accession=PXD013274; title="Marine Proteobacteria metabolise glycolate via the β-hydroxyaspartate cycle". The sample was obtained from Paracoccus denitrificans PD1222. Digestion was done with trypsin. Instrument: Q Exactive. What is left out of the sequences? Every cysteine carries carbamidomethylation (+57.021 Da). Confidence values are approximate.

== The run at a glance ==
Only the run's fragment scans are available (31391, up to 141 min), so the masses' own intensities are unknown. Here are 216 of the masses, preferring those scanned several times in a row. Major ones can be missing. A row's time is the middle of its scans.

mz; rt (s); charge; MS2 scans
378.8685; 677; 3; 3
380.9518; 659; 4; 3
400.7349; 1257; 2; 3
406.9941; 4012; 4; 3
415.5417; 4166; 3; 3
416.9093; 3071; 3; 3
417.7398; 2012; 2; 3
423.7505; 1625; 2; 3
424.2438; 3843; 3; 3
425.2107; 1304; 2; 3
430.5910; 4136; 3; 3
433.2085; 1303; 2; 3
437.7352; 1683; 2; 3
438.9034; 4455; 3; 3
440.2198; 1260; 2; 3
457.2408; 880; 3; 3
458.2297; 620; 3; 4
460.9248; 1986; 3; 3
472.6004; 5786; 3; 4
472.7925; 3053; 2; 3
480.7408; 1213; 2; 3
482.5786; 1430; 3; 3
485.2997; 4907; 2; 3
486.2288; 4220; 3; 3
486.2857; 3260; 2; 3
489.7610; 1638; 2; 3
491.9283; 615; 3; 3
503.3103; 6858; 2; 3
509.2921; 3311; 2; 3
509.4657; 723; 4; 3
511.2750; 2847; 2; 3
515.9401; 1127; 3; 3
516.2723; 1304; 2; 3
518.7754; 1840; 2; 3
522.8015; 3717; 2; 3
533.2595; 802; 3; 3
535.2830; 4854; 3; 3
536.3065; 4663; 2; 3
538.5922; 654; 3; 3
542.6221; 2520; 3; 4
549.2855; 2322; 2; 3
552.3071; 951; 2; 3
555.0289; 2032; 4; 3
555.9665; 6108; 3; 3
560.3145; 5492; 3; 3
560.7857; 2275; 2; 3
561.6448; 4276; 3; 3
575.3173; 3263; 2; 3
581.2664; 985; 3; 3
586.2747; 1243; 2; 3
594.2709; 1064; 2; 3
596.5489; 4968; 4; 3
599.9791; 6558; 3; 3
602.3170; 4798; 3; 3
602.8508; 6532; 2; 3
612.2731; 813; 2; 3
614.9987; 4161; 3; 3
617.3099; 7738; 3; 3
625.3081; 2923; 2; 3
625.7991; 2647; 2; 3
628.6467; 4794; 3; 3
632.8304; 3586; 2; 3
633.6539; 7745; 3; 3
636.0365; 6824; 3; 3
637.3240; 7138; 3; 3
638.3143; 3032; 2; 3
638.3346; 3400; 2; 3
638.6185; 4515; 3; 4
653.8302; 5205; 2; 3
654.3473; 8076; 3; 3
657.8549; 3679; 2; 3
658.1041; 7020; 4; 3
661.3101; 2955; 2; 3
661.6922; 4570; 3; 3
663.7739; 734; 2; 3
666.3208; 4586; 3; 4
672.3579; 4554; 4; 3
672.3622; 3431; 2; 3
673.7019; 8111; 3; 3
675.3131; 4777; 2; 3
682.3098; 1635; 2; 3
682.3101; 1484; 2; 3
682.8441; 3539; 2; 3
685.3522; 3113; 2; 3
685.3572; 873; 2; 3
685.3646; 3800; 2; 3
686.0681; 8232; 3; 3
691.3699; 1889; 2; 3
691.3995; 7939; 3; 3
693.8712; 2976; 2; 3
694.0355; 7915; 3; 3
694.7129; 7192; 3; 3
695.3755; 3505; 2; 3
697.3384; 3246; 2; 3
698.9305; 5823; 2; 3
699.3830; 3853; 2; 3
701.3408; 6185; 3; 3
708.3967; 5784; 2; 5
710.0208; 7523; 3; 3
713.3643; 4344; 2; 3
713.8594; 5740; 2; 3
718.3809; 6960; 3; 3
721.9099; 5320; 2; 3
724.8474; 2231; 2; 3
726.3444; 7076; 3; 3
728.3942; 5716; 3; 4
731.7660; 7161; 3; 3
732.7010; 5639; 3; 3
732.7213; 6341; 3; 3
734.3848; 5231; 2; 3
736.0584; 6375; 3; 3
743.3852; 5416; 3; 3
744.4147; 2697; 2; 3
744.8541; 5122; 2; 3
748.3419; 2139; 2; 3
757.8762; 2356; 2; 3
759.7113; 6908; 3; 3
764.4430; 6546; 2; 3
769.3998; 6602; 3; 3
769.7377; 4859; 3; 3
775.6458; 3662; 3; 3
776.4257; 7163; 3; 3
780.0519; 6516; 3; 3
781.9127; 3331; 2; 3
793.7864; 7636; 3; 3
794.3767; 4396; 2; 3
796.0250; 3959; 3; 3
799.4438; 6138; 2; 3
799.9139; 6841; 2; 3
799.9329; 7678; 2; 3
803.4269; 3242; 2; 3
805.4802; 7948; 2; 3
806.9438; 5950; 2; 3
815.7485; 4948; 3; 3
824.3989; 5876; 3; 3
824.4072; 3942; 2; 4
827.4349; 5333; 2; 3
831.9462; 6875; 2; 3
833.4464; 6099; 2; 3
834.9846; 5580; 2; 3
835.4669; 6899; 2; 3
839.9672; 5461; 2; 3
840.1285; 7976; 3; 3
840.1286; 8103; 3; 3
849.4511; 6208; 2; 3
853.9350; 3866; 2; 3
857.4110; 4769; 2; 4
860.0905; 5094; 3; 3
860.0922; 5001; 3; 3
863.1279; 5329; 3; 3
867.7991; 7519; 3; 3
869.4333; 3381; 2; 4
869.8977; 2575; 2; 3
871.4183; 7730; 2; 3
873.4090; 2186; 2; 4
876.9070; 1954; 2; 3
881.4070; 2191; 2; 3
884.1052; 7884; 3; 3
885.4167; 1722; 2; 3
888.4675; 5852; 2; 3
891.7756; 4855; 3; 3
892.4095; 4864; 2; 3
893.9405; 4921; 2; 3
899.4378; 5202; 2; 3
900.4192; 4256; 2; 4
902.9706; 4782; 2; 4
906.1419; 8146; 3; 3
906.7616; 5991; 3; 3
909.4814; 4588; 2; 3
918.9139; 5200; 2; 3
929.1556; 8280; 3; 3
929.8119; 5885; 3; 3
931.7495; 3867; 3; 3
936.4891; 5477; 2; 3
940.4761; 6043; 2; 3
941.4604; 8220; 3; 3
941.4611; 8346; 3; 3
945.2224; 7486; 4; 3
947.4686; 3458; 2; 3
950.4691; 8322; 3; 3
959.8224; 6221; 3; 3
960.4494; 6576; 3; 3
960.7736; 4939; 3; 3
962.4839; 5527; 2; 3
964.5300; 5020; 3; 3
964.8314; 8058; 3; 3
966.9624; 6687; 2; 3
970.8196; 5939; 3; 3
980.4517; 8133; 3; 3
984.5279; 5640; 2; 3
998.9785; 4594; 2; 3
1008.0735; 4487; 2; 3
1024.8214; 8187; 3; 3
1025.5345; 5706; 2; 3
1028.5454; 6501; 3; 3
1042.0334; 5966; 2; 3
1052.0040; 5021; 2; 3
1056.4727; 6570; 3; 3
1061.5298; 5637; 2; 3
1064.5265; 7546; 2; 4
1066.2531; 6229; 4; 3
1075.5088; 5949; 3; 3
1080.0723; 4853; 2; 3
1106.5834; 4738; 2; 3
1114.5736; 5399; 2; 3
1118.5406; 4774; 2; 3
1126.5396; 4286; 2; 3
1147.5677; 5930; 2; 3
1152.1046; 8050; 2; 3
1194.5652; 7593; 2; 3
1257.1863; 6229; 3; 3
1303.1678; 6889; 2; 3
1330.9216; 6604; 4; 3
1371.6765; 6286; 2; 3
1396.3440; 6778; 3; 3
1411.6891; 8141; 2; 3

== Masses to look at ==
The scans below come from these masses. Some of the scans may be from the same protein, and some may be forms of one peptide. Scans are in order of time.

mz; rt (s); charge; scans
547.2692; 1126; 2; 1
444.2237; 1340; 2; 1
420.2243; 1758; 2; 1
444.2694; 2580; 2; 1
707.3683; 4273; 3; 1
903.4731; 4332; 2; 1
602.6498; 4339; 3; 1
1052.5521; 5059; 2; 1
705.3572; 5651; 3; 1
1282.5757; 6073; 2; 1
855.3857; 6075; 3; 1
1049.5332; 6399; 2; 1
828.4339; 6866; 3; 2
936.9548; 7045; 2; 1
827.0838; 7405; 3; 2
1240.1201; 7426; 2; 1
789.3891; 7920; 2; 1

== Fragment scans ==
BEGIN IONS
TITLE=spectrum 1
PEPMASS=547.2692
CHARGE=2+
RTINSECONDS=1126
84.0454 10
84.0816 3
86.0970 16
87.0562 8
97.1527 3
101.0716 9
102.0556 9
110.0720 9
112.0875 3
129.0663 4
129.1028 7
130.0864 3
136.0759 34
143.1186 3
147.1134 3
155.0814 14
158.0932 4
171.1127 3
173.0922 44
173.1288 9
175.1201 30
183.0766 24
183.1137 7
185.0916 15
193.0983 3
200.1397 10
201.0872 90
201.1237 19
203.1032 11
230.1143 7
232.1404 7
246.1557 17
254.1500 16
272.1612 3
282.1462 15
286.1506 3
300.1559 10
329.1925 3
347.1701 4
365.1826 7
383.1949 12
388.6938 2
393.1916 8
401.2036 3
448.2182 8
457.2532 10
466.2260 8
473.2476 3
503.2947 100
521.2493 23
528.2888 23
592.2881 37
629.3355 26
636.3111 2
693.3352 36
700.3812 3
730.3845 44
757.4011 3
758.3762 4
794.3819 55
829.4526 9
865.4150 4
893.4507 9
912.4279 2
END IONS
Best match: EAVTTAQM[Oxidation]AR (secure, 99%)
Peak labels: [(84.0454, "imm(E-18)"), (101.0716, "imm(Q)"), (102.0556, "a1"), (112.0875, "imm(R-17)"), (143.1186, "AV-28 internal"), (158.0932, "y1-17"), (171.1127, "AV internal"), (173.0922, "a2"), (173.1288, "VT-28 internal"), (175.1201, "y1"), (183.0766, "b2-18"), (183.1137, "VT-18 internal"), (185.0916, "TT-18 internal"), (201.0872, "b2"), (201.1237, "VT internal"), (203.1032, "TT internal"), (246.1557, "y2"), (272.1612, "a3"), (282.1462, "b3-18"), (300.1559, "b3"), (329.1925, "y3-64"), (347.1701, "y6^2+"), (383.1949, "b4-18"), (388.6938, "y7-18^2+"), (393.1916, "y3"), (401.2036, "b4"), (457.2532, "y4-64"), (521.2493, "y4"), (528.2888, "y5-64"), (592.2881, "y5"), (629.3355, "y6-64"), (693.3352, "y6"), (730.3845, "y7-64"), (794.3819, "y7"), (829.4526, "y8-64"), (893.4507, "y8")]

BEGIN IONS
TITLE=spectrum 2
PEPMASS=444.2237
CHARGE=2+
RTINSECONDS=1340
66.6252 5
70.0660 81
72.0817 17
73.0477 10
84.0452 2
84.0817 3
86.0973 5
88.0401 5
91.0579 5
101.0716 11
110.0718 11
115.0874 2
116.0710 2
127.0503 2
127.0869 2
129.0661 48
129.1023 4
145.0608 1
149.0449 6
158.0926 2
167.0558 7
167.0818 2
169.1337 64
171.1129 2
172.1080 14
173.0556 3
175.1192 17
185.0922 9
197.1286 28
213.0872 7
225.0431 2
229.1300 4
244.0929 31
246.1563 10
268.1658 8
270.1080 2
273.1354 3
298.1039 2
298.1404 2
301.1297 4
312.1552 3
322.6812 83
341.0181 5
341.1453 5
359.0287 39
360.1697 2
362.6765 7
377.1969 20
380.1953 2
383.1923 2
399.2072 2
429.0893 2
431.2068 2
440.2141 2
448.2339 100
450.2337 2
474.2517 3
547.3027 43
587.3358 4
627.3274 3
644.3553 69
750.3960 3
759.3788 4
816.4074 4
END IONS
Best match: AGDPVAMAR (secure, 99%)
Peak labels: [(70.0660, "imm(P)"), (72.0817, "imm(V)"), (88.0401, "imm(D)"), (101.0716, "a2"), (129.0661, "b2"), (145.0608, "GD-28 internal"), (158.0926, "y1-17"), (169.1337, "PV-28 internal"), (171.1129, "VA internal"), (173.0556, "GD internal"), (175.1192, "y1"), (185.0922, "DP-28 internal"), (197.1286, "PV internal"), (213.0872, "DP internal"), (229.1300, "y2-17"), (244.0929, "b3"), (246.1563, "y2"), (268.1658, "PVA internal"), (270.1080, "GDP internal"), (312.1552, "DPV internal"), (322.6812, "y6^2+"), (341.1453, "b4"), (360.1697, "y3-17"), (377.1969, "y3"), (380.1953, "y7^2+"), (383.1923, "DPVA internal"), (399.2072, "PVAM internal"), (431.2068, "y4-17"), (440.2141, "b5"), (448.2339, "y4"), (547.3027, "y5"), (627.3274, "y6-17"), (644.3553, "y6"), (759.3788, "y7"), (816.4074, "y8")]

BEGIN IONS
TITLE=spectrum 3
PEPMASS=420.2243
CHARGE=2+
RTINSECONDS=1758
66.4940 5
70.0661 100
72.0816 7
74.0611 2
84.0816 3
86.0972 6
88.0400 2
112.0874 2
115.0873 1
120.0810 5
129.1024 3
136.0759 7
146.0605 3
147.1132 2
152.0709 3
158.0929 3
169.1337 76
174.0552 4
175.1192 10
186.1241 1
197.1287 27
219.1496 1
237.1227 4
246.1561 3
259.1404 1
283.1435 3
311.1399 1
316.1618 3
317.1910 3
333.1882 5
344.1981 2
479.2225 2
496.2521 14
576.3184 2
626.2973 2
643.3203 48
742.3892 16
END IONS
Best match: PVFYGTR (secure, 99%)
Peak labels: [(70.0661, "imm(P)"), (72.0816, "imm(V)"), (74.0611, "imm(T)"), (112.0874, "imm(R-17)"), (120.0810, "imm(F)"), (136.0759, "imm(Y)"), (158.0929, "y1-17"), (169.1337, "a2"), (175.1192, "y1"), (197.1287, "b2"), (259.1404, "y2-17"), (283.1435, "FY-28 internal"), (311.1399, "FY internal"), (316.1618, "y3-17"), (333.1882, "y3"), (344.1981, "b3"), (479.2225, "y4-17"), (496.2521, "y4"), (626.2973, "y5-17"), (643.3203, "y5"), (742.3892, "y6")]

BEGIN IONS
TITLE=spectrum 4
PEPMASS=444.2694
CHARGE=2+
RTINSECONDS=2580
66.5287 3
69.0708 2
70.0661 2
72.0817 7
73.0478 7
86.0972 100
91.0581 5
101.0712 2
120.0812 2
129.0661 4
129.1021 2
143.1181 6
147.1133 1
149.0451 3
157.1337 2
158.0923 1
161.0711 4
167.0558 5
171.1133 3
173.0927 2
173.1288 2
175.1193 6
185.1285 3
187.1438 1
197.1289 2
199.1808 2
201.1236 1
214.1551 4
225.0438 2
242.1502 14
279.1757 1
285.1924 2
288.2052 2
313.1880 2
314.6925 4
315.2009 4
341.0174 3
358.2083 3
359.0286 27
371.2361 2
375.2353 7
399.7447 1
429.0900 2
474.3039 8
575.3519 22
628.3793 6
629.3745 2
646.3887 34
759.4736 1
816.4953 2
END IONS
Best match: AGIATVSLR (secure, 99%)
Peak labels: [(72.0817, "imm(V)"), (86.0972, "imm(L/I)"), (101.0712, "a2"), (129.0661, "b2"), (143.1181, "GI-28 internal"), (157.1337, "IA-28 internal"), (158.0923, "y1-17"), (171.1133, "GI internal"), (173.0927, "AT internal"), (173.1288, "TV-28 internal"), (175.1193, "y1"), (185.1285, "IA internal"), (201.1236, "TV internal"), (214.1551, "a3"), (242.1502, "b3"), (279.1757, "y5-18^2+"), (285.1924, "a4"), (288.2052, "y2"), (313.1880, "b4"), (314.6925, "y6-18^2+"), (358.2083, "y3-17"), (371.2361, "y7-18^2+"), (375.2353, "y3"), (399.7447, "y8-18^2+"), (474.3039, "y4"), (575.3519, "y5"), (628.3793, "y6-18"), (646.3887, "y6"), (759.4736, "y7"), (816.4953, "y8")]

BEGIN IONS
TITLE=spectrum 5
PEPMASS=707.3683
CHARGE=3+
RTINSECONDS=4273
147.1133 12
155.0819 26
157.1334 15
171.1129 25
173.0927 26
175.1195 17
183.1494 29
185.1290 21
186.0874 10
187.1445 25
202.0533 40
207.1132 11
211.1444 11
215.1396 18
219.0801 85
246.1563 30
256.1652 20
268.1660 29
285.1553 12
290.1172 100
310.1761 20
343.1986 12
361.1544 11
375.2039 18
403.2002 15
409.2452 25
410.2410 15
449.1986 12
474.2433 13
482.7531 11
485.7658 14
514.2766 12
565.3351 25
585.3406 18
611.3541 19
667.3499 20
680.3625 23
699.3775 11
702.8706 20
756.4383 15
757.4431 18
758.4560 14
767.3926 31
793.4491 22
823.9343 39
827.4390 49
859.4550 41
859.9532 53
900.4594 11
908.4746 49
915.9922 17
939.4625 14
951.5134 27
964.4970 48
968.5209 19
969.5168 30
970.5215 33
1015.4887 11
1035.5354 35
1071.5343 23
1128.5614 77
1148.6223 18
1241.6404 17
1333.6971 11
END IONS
Best match: AM[Oxidation]ALAIEAGQLAHGANPIEAR (secure, 99%)
Peak labels: [(155.0819, "b2-64"), (157.1334, "AL-28 internal"), (175.1195, "y1"), (183.1494, "PI-28 internal"), (185.1290, "AL internal"), (186.0874, "GQ internal"), (211.1444, "PI internal"), (219.0801, "b2"), (246.1563, "y2"), (256.1652, "ALA internal"), (290.1172, "b3"), (375.2039, "y3"), (403.2002, "b4"), (410.2410, "b5-64"), (474.2433, "b5"), (482.7531, "y9^2+"), (585.3406, "y5"), (667.3499, "y13^2+"), (699.3775, "y6"), (702.8706, "y14^2+"), (767.3926, "y15^2+"), (823.9343, "y16^2+"), (827.4390, "y8"), (859.4550, "y17^2+"), (859.9532, "y17^2+ iso1"), (915.9922, "y18^2+"), (951.5134, "y19^2+"), (964.4970, "y9"), (1035.5354, "y10"), (1148.6223, "y11"), (1333.6971, "y13")]

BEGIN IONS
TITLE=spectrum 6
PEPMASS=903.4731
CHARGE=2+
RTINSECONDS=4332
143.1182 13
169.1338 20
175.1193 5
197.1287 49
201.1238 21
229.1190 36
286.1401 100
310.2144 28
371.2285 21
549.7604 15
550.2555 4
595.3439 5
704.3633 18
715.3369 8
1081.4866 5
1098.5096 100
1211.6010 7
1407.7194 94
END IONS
Best match: DLGIPVLPNTAGCHSVR (probable, 90%)
Peak labels: [(169.1338, "PV-28 internal"), (175.1193, "y1"), (197.1287, "PV internal"), (201.1238, "a2"), (229.1190, "b2"), (286.1401, "b3"), (310.2144, "IPV internal"), (549.7604, "y10^2+"), (595.3439, "b6"), (704.3633, "y13^2+"), (715.3369, "y6"), (1081.4866, "y10-17"), (1098.5096, "y10"), (1211.6010, "y11"), (1407.7194, "y13")]

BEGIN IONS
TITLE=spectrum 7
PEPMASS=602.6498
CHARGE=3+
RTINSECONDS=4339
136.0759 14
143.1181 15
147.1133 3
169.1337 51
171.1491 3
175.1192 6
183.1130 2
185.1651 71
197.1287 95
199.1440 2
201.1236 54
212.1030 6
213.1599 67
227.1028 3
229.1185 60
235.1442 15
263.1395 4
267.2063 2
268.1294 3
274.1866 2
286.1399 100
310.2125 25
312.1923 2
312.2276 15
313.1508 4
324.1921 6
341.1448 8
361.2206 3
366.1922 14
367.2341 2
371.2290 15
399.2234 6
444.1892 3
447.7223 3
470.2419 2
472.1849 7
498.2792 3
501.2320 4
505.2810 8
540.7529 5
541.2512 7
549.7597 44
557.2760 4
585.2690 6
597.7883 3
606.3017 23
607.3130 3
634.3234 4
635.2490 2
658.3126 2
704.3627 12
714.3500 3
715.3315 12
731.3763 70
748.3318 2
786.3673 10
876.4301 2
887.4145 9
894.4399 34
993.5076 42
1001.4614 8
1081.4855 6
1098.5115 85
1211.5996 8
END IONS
The same neutral mass as scan 6, in a different charge state and at about the same time. Shared peaks include that scan's b2, b3, y1, y6, y10, y10^2+, y11 and y13^2+.
Best match: DLGIPVLPNTAGCHSVR (secure, 99%)
Peak labels: [(169.1337, "PV-28 internal"), (175.1192, "y1"), (197.1287, "PV internal"), (201.1236, "a2"), (212.1030, "PN internal"), (229.1185, "b2"), (268.1294, "b3-18"), (274.1866, "y2"), (286.1399, "b3"), (310.2125, "IPV internal"), (313.1508, "PNT internal"), (361.2206, "y3"), (367.2341, "GIPV internal"), (371.2290, "a4"), (399.2234, "b4"), (498.2792, "y4"), (501.2320, "y9^2+"), (540.7529, "y10-18^2+"), (541.2512, "y10-17^2+"), (549.7597, "y10^2+"), (597.7883, "y11-17^2+"), (606.3017, "y11^2+"), (658.3126, "y5"), (704.3627, "y13^2+"), (715.3315, "y6"), (786.3673, "y7"), (887.4145, "y8"), (1001.4614, "y9"), (1081.4855, "y10-17"), (1098.5115, "y10"), (1211.5996, "y11")]
Likely co-fragmented peptide: LVVYPENMLK/2 at m/z 603.33, with y1 147.1133, b2 213.1599, b3 312.2276, y4 505.2810, y5 634.3234, y6 731.3763, y7 894.4399, y8 993.5076

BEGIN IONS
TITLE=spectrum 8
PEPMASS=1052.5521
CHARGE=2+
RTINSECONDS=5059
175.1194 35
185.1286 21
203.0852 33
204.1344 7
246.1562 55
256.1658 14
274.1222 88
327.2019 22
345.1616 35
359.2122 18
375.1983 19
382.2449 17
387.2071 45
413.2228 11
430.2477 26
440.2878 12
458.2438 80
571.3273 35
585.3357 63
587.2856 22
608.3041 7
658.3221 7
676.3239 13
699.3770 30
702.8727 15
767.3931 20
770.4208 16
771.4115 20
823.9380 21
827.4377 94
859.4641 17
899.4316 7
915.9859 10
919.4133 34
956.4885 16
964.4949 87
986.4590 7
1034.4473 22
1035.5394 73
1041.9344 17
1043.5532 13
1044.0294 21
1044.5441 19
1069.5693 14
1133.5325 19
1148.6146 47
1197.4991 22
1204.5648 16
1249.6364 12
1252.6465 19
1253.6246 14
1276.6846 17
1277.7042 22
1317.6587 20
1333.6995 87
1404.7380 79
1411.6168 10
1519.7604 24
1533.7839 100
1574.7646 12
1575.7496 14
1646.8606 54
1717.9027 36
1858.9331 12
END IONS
Relative to scan 5, the neutral mass is about 15.99 Da lighter. Recurring here: scan 5's y9, y10, y11, y13, y14^2+, y15^2+, y16^2+ and y18^2+. Moved by the same mass: that scan's b2 to 203.0852, b3 to 274.1222, b4 to 387.2071, b5 to 458.2438.
Best match: AMALAIEAGQLAHGANPIEAR (secure, 99%)
Peak labels: [(175.1194, "y1"), (203.0852, "b2"), (246.1562, "y2"), (256.1658, "ALA internal"), (274.1222, "b3"), (359.2122, "a4"), (375.1983, "y3"), (387.2071, "b4"), (430.2477, "a5"), (458.2438, "b5"), (571.3273, "b6"), (585.3357, "y5"), (699.3770, "y6"), (702.8727, "y14^2+"), (767.3931, "y15^2+"), (770.4208, "y7"), (771.4115, "b8"), (823.9380, "y16^2+"), (827.4377, "y8"), (915.9859, "y18^2+"), (956.4885, "b10"), (964.4949, "y9"), (1035.5394, "y10"), (1043.5532, "precursor-18^2+"), (1044.0294, "precursor-17^2+"), (1069.5693, "b11"), (1148.6146, "y11"), (1276.6846, "y12"), (1317.6587, "b14-17"), (1333.6995, "y13"), (1404.7380, "y14"), (1519.7604, "b16"), (1533.7839, "y15"), (1646.8606, "y16"), (1717.9027, "y17"), (1858.9331, "b19")]
Likely co-fragmented peptide: ALSEQGAELAFSYQGEAFGK/2 at m/z 1052.00, with b2 185.1286, y2 204.1344, y6 608.3041, y8 899.4316, y9 986.4590, y10 1133.5325, y11 1204.5648

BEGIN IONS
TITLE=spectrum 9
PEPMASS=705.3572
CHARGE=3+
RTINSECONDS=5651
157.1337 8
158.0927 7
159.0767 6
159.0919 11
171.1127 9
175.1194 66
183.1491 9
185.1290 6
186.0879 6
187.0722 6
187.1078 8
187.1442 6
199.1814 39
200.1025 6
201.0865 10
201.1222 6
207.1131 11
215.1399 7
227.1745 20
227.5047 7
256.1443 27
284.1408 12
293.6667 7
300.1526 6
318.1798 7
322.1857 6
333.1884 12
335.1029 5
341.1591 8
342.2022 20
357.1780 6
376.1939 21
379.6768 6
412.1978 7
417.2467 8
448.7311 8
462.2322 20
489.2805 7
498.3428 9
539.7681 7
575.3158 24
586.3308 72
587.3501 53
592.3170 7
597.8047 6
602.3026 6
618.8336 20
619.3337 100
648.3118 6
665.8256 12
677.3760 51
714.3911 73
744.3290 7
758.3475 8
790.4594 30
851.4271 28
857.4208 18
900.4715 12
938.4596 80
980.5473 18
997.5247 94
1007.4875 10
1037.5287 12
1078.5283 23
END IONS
Best match: LLDAGCQVLM[Oxidation]PWGAPIGSGR (secure, 99%)
Peak labels: [(158.0927, "y1-17"), (159.0767, "DA-28 internal"), (159.0919, "imm(W)"), (171.1127, "IG internal"), (175.1194, "y1"), (187.0722, "DA internal"), (199.1814, "a2"), (227.1745, "b2"), (256.1443, "PW-28 internal"), (284.1408, "PW internal"), (293.6667, "y6^2+"), (341.1591, "PWG internal"), (342.2022, "b3"), (357.1780, "LDAG internal"), (376.1939, "y4"), (412.1978, "PWGA internal"), (489.2805, "y5"), (586.3308, "y6"), (714.3911, "y8"), (758.3475, "b7"), (851.4271, "y16^2+"), (857.4208, "b8"), (900.4715, "y9"), (997.5247, "y10")]

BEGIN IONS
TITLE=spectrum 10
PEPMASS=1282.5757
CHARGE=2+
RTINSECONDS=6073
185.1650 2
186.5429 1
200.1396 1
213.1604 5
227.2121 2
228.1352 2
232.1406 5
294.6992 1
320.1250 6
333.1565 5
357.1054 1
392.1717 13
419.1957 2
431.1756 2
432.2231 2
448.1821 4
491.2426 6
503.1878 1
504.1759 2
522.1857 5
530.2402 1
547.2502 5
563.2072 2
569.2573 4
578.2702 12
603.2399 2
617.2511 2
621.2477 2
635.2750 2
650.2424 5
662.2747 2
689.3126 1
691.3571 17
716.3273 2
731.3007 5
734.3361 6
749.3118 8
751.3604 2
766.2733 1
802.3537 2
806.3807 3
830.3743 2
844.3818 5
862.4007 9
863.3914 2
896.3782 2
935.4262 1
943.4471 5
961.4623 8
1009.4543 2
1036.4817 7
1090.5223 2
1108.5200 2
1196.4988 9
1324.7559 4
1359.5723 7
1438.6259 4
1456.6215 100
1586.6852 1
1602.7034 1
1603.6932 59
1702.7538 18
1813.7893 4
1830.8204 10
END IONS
Best match: VLSDDGFQVFPYCTEDLSVCGR (secure, 99%)
Peak labels: [(185.1650, "a2"), (200.1396, "QV-28 internal"), (213.1604, "b2"), (228.1352, "QV internal"), (232.1406, "y2"), (320.1250, "DGF internal"), (333.1565, "GFQ internal"), (392.1717, "y3"), (431.1756, "LSDD internal"), (432.2231, "GFQV internal"), (448.1821, "DGFQ internal"), (491.2426, "y4"), (530.2402, "b5"), (569.2573, "b6-18"), (578.2702, "y5"), (691.3571, "y6"), (716.3273, "b7-18"), (734.3361, "b7"), (766.2733, "PYCTED internal"), (802.3537, "y13^2+"), (806.3807, "y7"), (844.3818, "b8-18"), (862.4007, "b8"), (935.4262, "y8"), (943.4471, "b9-18"), (961.4623, "b9"), (1009.4543, "y17-17^2+"), (1036.4817, "y9"), (1090.5223, "b10-18"), (1108.5200, "b10"), (1196.4988, "y10"), (1359.5723, "y11"), (1438.6259, "y12-18"), (1456.6215, "y12"), (1586.6852, "y13-17"), (1603.6932, "y13"), (1702.7538, "y14"), (1813.7893, "y15-17"), (1830.8204, "y15")]

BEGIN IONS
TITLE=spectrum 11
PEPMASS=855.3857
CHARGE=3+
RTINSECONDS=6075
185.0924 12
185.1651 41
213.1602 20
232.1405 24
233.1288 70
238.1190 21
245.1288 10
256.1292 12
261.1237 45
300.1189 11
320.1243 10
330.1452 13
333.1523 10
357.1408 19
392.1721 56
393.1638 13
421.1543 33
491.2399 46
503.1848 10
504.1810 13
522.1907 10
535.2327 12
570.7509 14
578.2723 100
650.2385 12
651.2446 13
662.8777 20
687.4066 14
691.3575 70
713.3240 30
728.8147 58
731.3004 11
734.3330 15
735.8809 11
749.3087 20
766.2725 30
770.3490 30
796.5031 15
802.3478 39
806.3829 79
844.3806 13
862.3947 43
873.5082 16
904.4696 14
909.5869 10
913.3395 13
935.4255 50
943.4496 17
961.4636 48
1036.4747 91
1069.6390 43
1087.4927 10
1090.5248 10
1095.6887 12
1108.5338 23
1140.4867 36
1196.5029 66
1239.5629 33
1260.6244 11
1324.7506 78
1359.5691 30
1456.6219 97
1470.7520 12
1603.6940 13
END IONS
The same neutral mass as scan 10, at another charge and at about the same time. Shared peaks include that scan's y7, y8, y9, y10, y11, y12, y13 and y13^2+.
Best match: VLSDDGFQVFPYCTEDLSVCGR (secure, 99%)
Peak labels: [(185.1651, "a2"), (213.1602, "b2"), (232.1405, "y2"), (233.1288, "PY-28 internal"), (245.1288, "FP internal"), (261.1237, "PY internal"), (320.1243, "DGF internal"), (392.1721, "y3"), (421.1543, "PYC internal"), (491.2399, "y4"), (578.2723, "y5"), (651.2446, "PYCTE internal"), (691.3575, "y6"), (728.8147, "y12^2+"), (734.3330, "b7"), (766.2725, "PYCTED internal"), (802.3478, "y13^2+"), (806.3829, "y7"), (844.3806, "b8-18"), (862.3947, "b8"), (935.4255, "y8"), (943.4496, "b9-18"), (961.4636, "b9"), (1036.4747, "y9"), (1090.5248, "b10-18"), (1108.5338, "b10"), (1196.5029, "y10"), (1359.5691, "y11"), (1456.6219, "y12"), (1603.6940, "y13")]
Likely co-fragmented peptide: DHYSPLGPSDAVPSAPVSVAVALADK/3 at m/z 855.11, with y7 687.4066, b6 713.3240, b7 770.3490, y9 873.5082, b12 1239.5629, y14 1324.7506

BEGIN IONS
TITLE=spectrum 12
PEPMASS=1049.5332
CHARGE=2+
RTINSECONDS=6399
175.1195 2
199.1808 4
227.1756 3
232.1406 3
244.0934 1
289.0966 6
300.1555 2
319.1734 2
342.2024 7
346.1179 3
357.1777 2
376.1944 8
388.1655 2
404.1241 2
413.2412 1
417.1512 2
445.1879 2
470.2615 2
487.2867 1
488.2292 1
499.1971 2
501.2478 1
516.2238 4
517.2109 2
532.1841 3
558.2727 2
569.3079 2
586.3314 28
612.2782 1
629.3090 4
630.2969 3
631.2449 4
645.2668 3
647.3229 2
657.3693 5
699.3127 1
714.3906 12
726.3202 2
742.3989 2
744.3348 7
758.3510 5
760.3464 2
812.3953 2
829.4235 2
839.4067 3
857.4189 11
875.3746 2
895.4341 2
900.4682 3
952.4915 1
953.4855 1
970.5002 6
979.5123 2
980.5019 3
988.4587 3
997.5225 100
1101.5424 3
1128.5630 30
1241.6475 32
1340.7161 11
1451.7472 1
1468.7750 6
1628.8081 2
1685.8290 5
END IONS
Relative to scan 9, the neutral mass is about 16.00 Da lighter. Shared peaks include scan 9's b7, b8, y1, y4, y6, y8, y9 and y10.
Best match: LLDAGCQVLMPWGAPIGSGR (secure, 99%)
Peak labels: [(175.1195, "y1"), (199.1808, "a2"), (227.1756, "b2"), (232.1406, "y2"), (244.0934, "DAG internal"), (289.0966, "CQ internal"), (300.1555, "LDA internal"), (319.1734, "y3"), (342.2024, "b3"), (346.1179, "GCQ internal"), (357.1777, "LDAG internal"), (376.1944, "y4"), (388.1655, "CQV internal"), (404.1241, "DAGC internal"), (413.2412, "b4"), (445.1879, "GCQV internal"), (470.2615, "b5"), (501.2478, "CQVL internal"), (569.3079, "y6-17"), (586.3314, "y6"), (612.2782, "b6-18"), (630.2969, "b6"), (657.3693, "y7"), (714.3906, "y8"), (758.3510, "b7"), (829.4235, "a8"), (839.4067, "b8-18"), (857.4189, "b8"), (900.4682, "y9"), (952.4915, "b9-18"), (953.4855, "b9-17"), (970.5002, "b9"), (979.5123, "y10-18"), (980.5019, "y10-17"), (997.5225, "y10"), (1101.5424, "b10"), (1128.5630, "y11"), (1241.6475, "y12"), (1340.7161, "y13"), (1451.7472, "y14-17"), (1468.7750, "y14"), (1628.8081, "y15"), (1685.8290, "y16")]

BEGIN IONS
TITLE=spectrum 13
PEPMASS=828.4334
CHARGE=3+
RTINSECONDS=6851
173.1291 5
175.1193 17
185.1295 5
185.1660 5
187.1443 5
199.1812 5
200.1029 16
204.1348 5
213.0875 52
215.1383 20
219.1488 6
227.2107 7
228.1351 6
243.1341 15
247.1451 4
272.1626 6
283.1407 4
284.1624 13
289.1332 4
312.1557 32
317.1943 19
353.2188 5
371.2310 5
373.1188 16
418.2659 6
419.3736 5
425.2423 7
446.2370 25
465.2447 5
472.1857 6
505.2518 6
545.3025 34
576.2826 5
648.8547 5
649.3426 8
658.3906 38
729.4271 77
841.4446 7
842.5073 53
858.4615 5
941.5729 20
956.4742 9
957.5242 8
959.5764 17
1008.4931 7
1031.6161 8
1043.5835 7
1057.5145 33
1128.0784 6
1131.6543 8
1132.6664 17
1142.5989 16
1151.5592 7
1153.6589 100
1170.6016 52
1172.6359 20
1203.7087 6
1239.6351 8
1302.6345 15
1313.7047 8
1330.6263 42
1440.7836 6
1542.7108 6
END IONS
Best match: LEVIRDDDTLCPDVIALVEAAR (secure, 99%)
Peak labels: [(175.1193, "y1"), (185.1295, "IA internal"), (213.0875, "PD internal"), (215.1383, "a2"), (243.1341, "b2"), (312.1557, "PDV internal"), (317.1943, "y3"), (373.1188, "CPD internal"), (425.2423, "PDVI internal"), (446.2370, "y4"), (472.1857, "CPDV internal"), (545.3025, "y5"), (658.3906, "y6"), (729.4271, "y7"), (841.4446, "b7"), (842.5073, "y8"), (941.5729, "y9"), (956.4742, "b8"), (1057.5145, "b9"), (1142.5989, "a10"), (1153.6589, "y11"), (1170.6016, "b10"), (1302.6345, "a11"), (1313.7047, "y12"), (1330.6263, "b11"), (1542.7108, "b13")]

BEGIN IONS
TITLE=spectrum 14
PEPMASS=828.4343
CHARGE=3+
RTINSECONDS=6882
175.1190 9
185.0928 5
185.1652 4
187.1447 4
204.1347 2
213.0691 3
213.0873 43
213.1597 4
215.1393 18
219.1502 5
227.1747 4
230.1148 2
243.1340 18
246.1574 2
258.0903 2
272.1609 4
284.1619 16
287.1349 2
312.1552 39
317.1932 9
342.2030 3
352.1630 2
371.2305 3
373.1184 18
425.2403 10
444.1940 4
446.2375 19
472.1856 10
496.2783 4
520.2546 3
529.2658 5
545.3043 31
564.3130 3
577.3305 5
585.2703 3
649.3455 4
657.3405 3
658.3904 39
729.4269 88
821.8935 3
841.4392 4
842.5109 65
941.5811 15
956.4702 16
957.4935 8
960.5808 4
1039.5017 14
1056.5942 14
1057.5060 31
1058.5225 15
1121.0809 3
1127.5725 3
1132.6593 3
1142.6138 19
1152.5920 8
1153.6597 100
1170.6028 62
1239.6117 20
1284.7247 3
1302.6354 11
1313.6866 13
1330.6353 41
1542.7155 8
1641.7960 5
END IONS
Same precursor as scan 13. Shared peaks include scan 13's y4, y5, y6, y7, y8, y9, y11 and y12.
Best match: LEVIRDDDTLCPDVIALVEAAR (secure, 99%)
Peak labels: [(175.1190, "y1"), (185.0928, "PD-28 internal"), (185.1652, "VI-28 internal"), (213.0873, "PD internal"), (213.1597, "VI internal"), (215.1393, "a2"), (243.1340, "b2"), (246.1574, "y2"), (258.0903, "CP internal"), (312.1552, "PDV internal"), (317.1932, "y3"), (342.2030, "b3"), (373.1184, "CPD internal"), (425.2403, "PDVI internal"), (446.2375, "y4"), (472.1856, "CPDV internal"), (496.2783, "PDVIA internal"), (520.2546, "b9-18^2+"), (529.2658, "b9^2+"), (545.3043, "y5"), (577.3305, "y11^2+"), (658.3904, "y6"), (729.4269, "y7"), (841.4392, "b7"), (842.5109, "y8"), (941.5811, "y9"), (956.4702, "b8"), (1039.5017, "b9-18"), (1121.0809, "y20^2+"), (1142.6138, "a10"), (1152.5920, "b10-18"), (1153.6597, "y11"), (1170.6028, "b10"), (1302.6354, "a11"), (1313.6866, "y12"), (1330.6353, "b11"), (1542.7155, "b13"), (1641.7960, "b14")]

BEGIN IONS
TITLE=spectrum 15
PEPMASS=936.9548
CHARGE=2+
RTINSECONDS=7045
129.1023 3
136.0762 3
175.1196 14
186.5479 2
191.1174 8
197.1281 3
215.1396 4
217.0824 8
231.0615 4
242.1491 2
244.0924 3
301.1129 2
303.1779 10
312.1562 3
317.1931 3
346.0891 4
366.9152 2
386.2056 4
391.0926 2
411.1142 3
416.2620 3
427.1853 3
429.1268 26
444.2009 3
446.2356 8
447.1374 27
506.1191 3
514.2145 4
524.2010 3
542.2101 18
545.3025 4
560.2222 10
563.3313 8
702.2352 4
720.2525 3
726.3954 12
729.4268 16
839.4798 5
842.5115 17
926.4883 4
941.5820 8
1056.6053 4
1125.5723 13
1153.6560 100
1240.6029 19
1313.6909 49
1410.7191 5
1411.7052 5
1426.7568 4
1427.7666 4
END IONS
Compared with scan 13, the neutral mass is about 610.38 Da lighter. The peaks in common include that scan's y3, y4, y5, y7, y8, y9, y11 and y12. Moved by the same mass: scan 13's b7 to 231.0615 (b2 here), b8 to 346.0891 (b3 here), b9 to 447.1374 (b4 here), b10 to 560.2222 (b5 here), b11 to 720.2525 (b6 here).
Best match: DDDTLCPDVIALVEAAR (secure, 99%)
Peak labels: [(175.1196, "y1"), (197.1281, "TL-18 internal"), (215.1396, "TL internal"), (217.0824, "DT internal"), (231.0615, "b2"), (312.1562, "PDV internal"), (317.1931, "y3"), (346.0891, "b3"), (429.1268, "b4-18"), (446.2356, "y4"), (447.1374, "b4"), (542.2101, "b5-18"), (545.3025, "y5"), (560.2222, "b5"), (702.2352, "b6-18"), (720.2525, "b6"), (729.4268, "y7"), (842.5115, "y8"), (941.5820, "y9"), (1056.6053, "y10"), (1153.6560, "y11"), (1313.6909, "y12")]

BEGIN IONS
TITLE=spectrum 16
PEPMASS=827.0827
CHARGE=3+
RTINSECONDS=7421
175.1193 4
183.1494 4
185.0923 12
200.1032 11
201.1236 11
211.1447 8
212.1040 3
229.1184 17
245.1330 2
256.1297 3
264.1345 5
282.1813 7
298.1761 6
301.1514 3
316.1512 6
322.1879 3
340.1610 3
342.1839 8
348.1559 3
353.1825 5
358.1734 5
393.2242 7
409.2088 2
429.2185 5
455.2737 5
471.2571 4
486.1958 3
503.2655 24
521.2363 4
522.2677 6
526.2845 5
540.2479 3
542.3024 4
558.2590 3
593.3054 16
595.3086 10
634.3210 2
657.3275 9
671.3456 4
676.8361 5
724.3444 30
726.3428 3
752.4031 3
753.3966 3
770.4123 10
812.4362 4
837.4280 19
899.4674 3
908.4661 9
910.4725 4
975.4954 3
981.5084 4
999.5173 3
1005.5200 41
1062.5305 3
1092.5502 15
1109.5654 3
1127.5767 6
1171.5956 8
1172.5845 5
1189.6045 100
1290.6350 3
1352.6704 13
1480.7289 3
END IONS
Best match: VESPLMLGTAQYPSPAIMAEAFR (secure, 99%)
Peak labels: [(175.1193, "y1"), (183.1494, "PL-28 internal"), (185.0923, "SP internal"), (200.1032, "AQ internal"), (201.1236, "a2"), (211.1447, "PL internal"), (229.1184, "b2"), (245.1330, "LM internal"), (256.1297, "SPA internal"), (282.1813, "PAI internal"), (298.1761, "SPL internal"), (301.1514, "TAQ internal"), (316.1512, "b3"), (322.1879, "y2"), (342.1839, "PLM internal"), (348.1559, "YPS internal"), (353.1825, "PSPA internal"), (358.1734, "GTAQ internal"), (393.2242, "y3"), (429.2185, "SPLM internal"), (503.2655, "y9^2+"), (522.2677, "y4"), (526.2845, "b5"), (593.3054, "y5"), (595.3086, "y11^2+"), (657.3275, "b6"), (676.8361, "y12^2+"), (724.3444, "y6"), (752.4031, "b7-18"), (770.4123, "b7"), (837.4280, "y7"), (908.4661, "y8"), (910.4725, "b9-18"), (981.5084, "b10-18"), (999.5173, "b10"), (1005.5200, "y9"), (1092.5502, "y10"), (1109.5654, "b11-18"), (1127.5767, "b11"), (1171.5956, "y11-18"), (1172.5845, "y11-17"), (1189.6045, "y11"), (1290.6350, "b12"), (1352.6704, "y12"), (1480.7289, "y13")]

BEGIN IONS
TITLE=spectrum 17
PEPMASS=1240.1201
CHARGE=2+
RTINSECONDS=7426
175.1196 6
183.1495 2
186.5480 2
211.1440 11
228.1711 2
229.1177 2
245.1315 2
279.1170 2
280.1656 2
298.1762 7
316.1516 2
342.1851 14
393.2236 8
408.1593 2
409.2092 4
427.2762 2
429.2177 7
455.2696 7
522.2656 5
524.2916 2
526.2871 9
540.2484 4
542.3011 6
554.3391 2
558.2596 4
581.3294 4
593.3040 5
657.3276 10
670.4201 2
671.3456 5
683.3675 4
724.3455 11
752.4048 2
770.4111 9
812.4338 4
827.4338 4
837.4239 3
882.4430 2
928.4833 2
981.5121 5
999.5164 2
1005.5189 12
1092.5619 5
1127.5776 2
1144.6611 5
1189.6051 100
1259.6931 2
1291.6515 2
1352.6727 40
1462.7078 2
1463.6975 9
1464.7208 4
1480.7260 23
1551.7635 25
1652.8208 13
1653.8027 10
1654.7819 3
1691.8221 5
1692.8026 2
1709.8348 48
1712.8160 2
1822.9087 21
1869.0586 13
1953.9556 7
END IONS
Same neutral mass as scan 16, at another charge and at about the same time. Recurring here: scan 16's y5, y6, y7, y9, y10, y11, y12 and y13.
Best match: VESPLMLGTAQYPSPAIMAEAFR (secure, 99%)
Peak labels: [(175.1196, "y1"), (183.1495, "PL-28 internal"), (211.1440, "PL internal"), (229.1177, "b2"), (245.1315, "LM internal"), (280.1656, "SPL-18 internal"), (298.1762, "SPL internal"), (316.1516, "b3"), (342.1851, "PLM internal"), (393.2236, "y3"), (429.2177, "SPLM internal"), (455.2696, "PLML internal"), (522.2656, "y4"), (526.2871, "b5"), (593.3040, "y5"), (657.3276, "b6"), (724.3455, "y6"), (752.4048, "b7-18"), (770.4111, "b7"), (827.4338, "b8"), (837.4239, "y7"), (928.4833, "b9"), (981.5121, "b10-18"), (999.5164, "b10"), (1005.5189, "y9"), (1092.5619, "y10"), (1127.5776, "b11"), (1189.6051, "y11"), (1352.6727, "y12"), (1462.7078, "y13-18"), (1463.6975, "y13-17"), (1480.7260, "y13"), (1551.7635, "y14"), (1652.8208, "y15"), (1691.8221, "y16-18"), (1692.8026, "y16-17"), (1709.8348, "y16"), (1822.9087, "y17"), (1953.9556, "y18")]

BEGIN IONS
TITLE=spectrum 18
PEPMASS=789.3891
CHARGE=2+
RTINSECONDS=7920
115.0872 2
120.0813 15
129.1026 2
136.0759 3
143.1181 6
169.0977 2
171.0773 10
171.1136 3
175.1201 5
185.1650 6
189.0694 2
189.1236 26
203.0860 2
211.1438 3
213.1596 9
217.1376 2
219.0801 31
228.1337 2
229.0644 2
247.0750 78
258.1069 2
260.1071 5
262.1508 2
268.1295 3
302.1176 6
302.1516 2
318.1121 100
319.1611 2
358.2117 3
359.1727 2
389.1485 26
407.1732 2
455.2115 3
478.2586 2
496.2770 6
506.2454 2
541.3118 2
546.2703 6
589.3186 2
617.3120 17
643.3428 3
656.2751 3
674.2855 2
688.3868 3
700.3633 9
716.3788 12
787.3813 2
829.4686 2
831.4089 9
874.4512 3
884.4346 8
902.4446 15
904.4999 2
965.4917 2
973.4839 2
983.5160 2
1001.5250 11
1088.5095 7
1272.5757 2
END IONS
Best match: DMAAPSTPLFGMAVLG (probable, 90%)
Peak labels: [(120.0813, "imm(F)"), (169.0977, "AP internal"), (171.1136, "y2-18"), (185.1650, "VL-28 internal"), (189.0694, "GM internal"), (189.1236, "y2"), (203.0860, "MA internal"), (211.1438, "PL internal"), (213.1596, "VL internal"), (219.0801, "a2"), (229.0644, "b2-18"), (247.0750, "b2"), (260.1071, "GMA internal"), (302.1516, "MAV internal"), (318.1121, "b3"), (358.2117, "PLF internal"), (359.1727, "GMAV internal"), (389.1485, "b4"), (407.1732, "FGMA internal"), (496.2770, "PSTPL internal"), (617.3120, "PLFGMA internal"), (643.3428, "PSTPLF internal"), (656.2751, "b7-18"), (674.2855, "b7"), (904.4999, "y9"), (1088.5095, "b11"), (1272.5757, "b13-18")]

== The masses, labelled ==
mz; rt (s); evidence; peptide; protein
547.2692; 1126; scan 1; EAVTTAQM[Oxidation]AR; thiG
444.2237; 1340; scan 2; AGDPVAMAR; thiG
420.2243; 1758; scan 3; PVFYGTR; thiG
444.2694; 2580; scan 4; AGIATVSLR; thiG
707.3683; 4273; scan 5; AM[Oxidation]ALAIEAGQLAHGANPIEAR; thiG
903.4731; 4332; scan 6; DLGIPVLPNTAGCHSVR; thiG
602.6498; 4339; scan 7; DLGIPVLPNTAGCHSVR; thiG
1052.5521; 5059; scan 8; AMALAIEAGQLAHGANPIEAR; thiG
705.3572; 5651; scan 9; LLDAGCQVLM[Oxidation]PWGAPIGSGR; thiG
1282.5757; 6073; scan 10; VLSDDGFQVFPYCTEDLSVCGR; thiG
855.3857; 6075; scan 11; VLSDDGFQVFPYCTEDLSVCGR; thiG
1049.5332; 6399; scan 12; LLDAGCQVLMPWGAPIGSGR; thiG
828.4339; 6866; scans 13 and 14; LEVIRDDDTLCPDVIALVEAAR; thiG
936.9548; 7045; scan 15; DDDTLCPDVIALVEAAR; thiG
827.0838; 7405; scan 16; VESPLMLGTAQYPSPAIMAEAFR; thiG
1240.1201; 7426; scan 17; VESPLMLGTAQYPSPAIMAEAFR; thiG
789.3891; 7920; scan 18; DMAAPSTPLFGMAVLG; thiG

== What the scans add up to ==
- Scans 1, 2, 3, 4, 5, 6, 7, 8, 9, 10, 11, 12, 13, 14, 15, 16, 17 and 18: 12 peptides of Thiazole synthase (thiG, A1AY12). These scans cover residues 2-31, 35-43, 58-84, 94-157 and 209-254 of its 254 residues.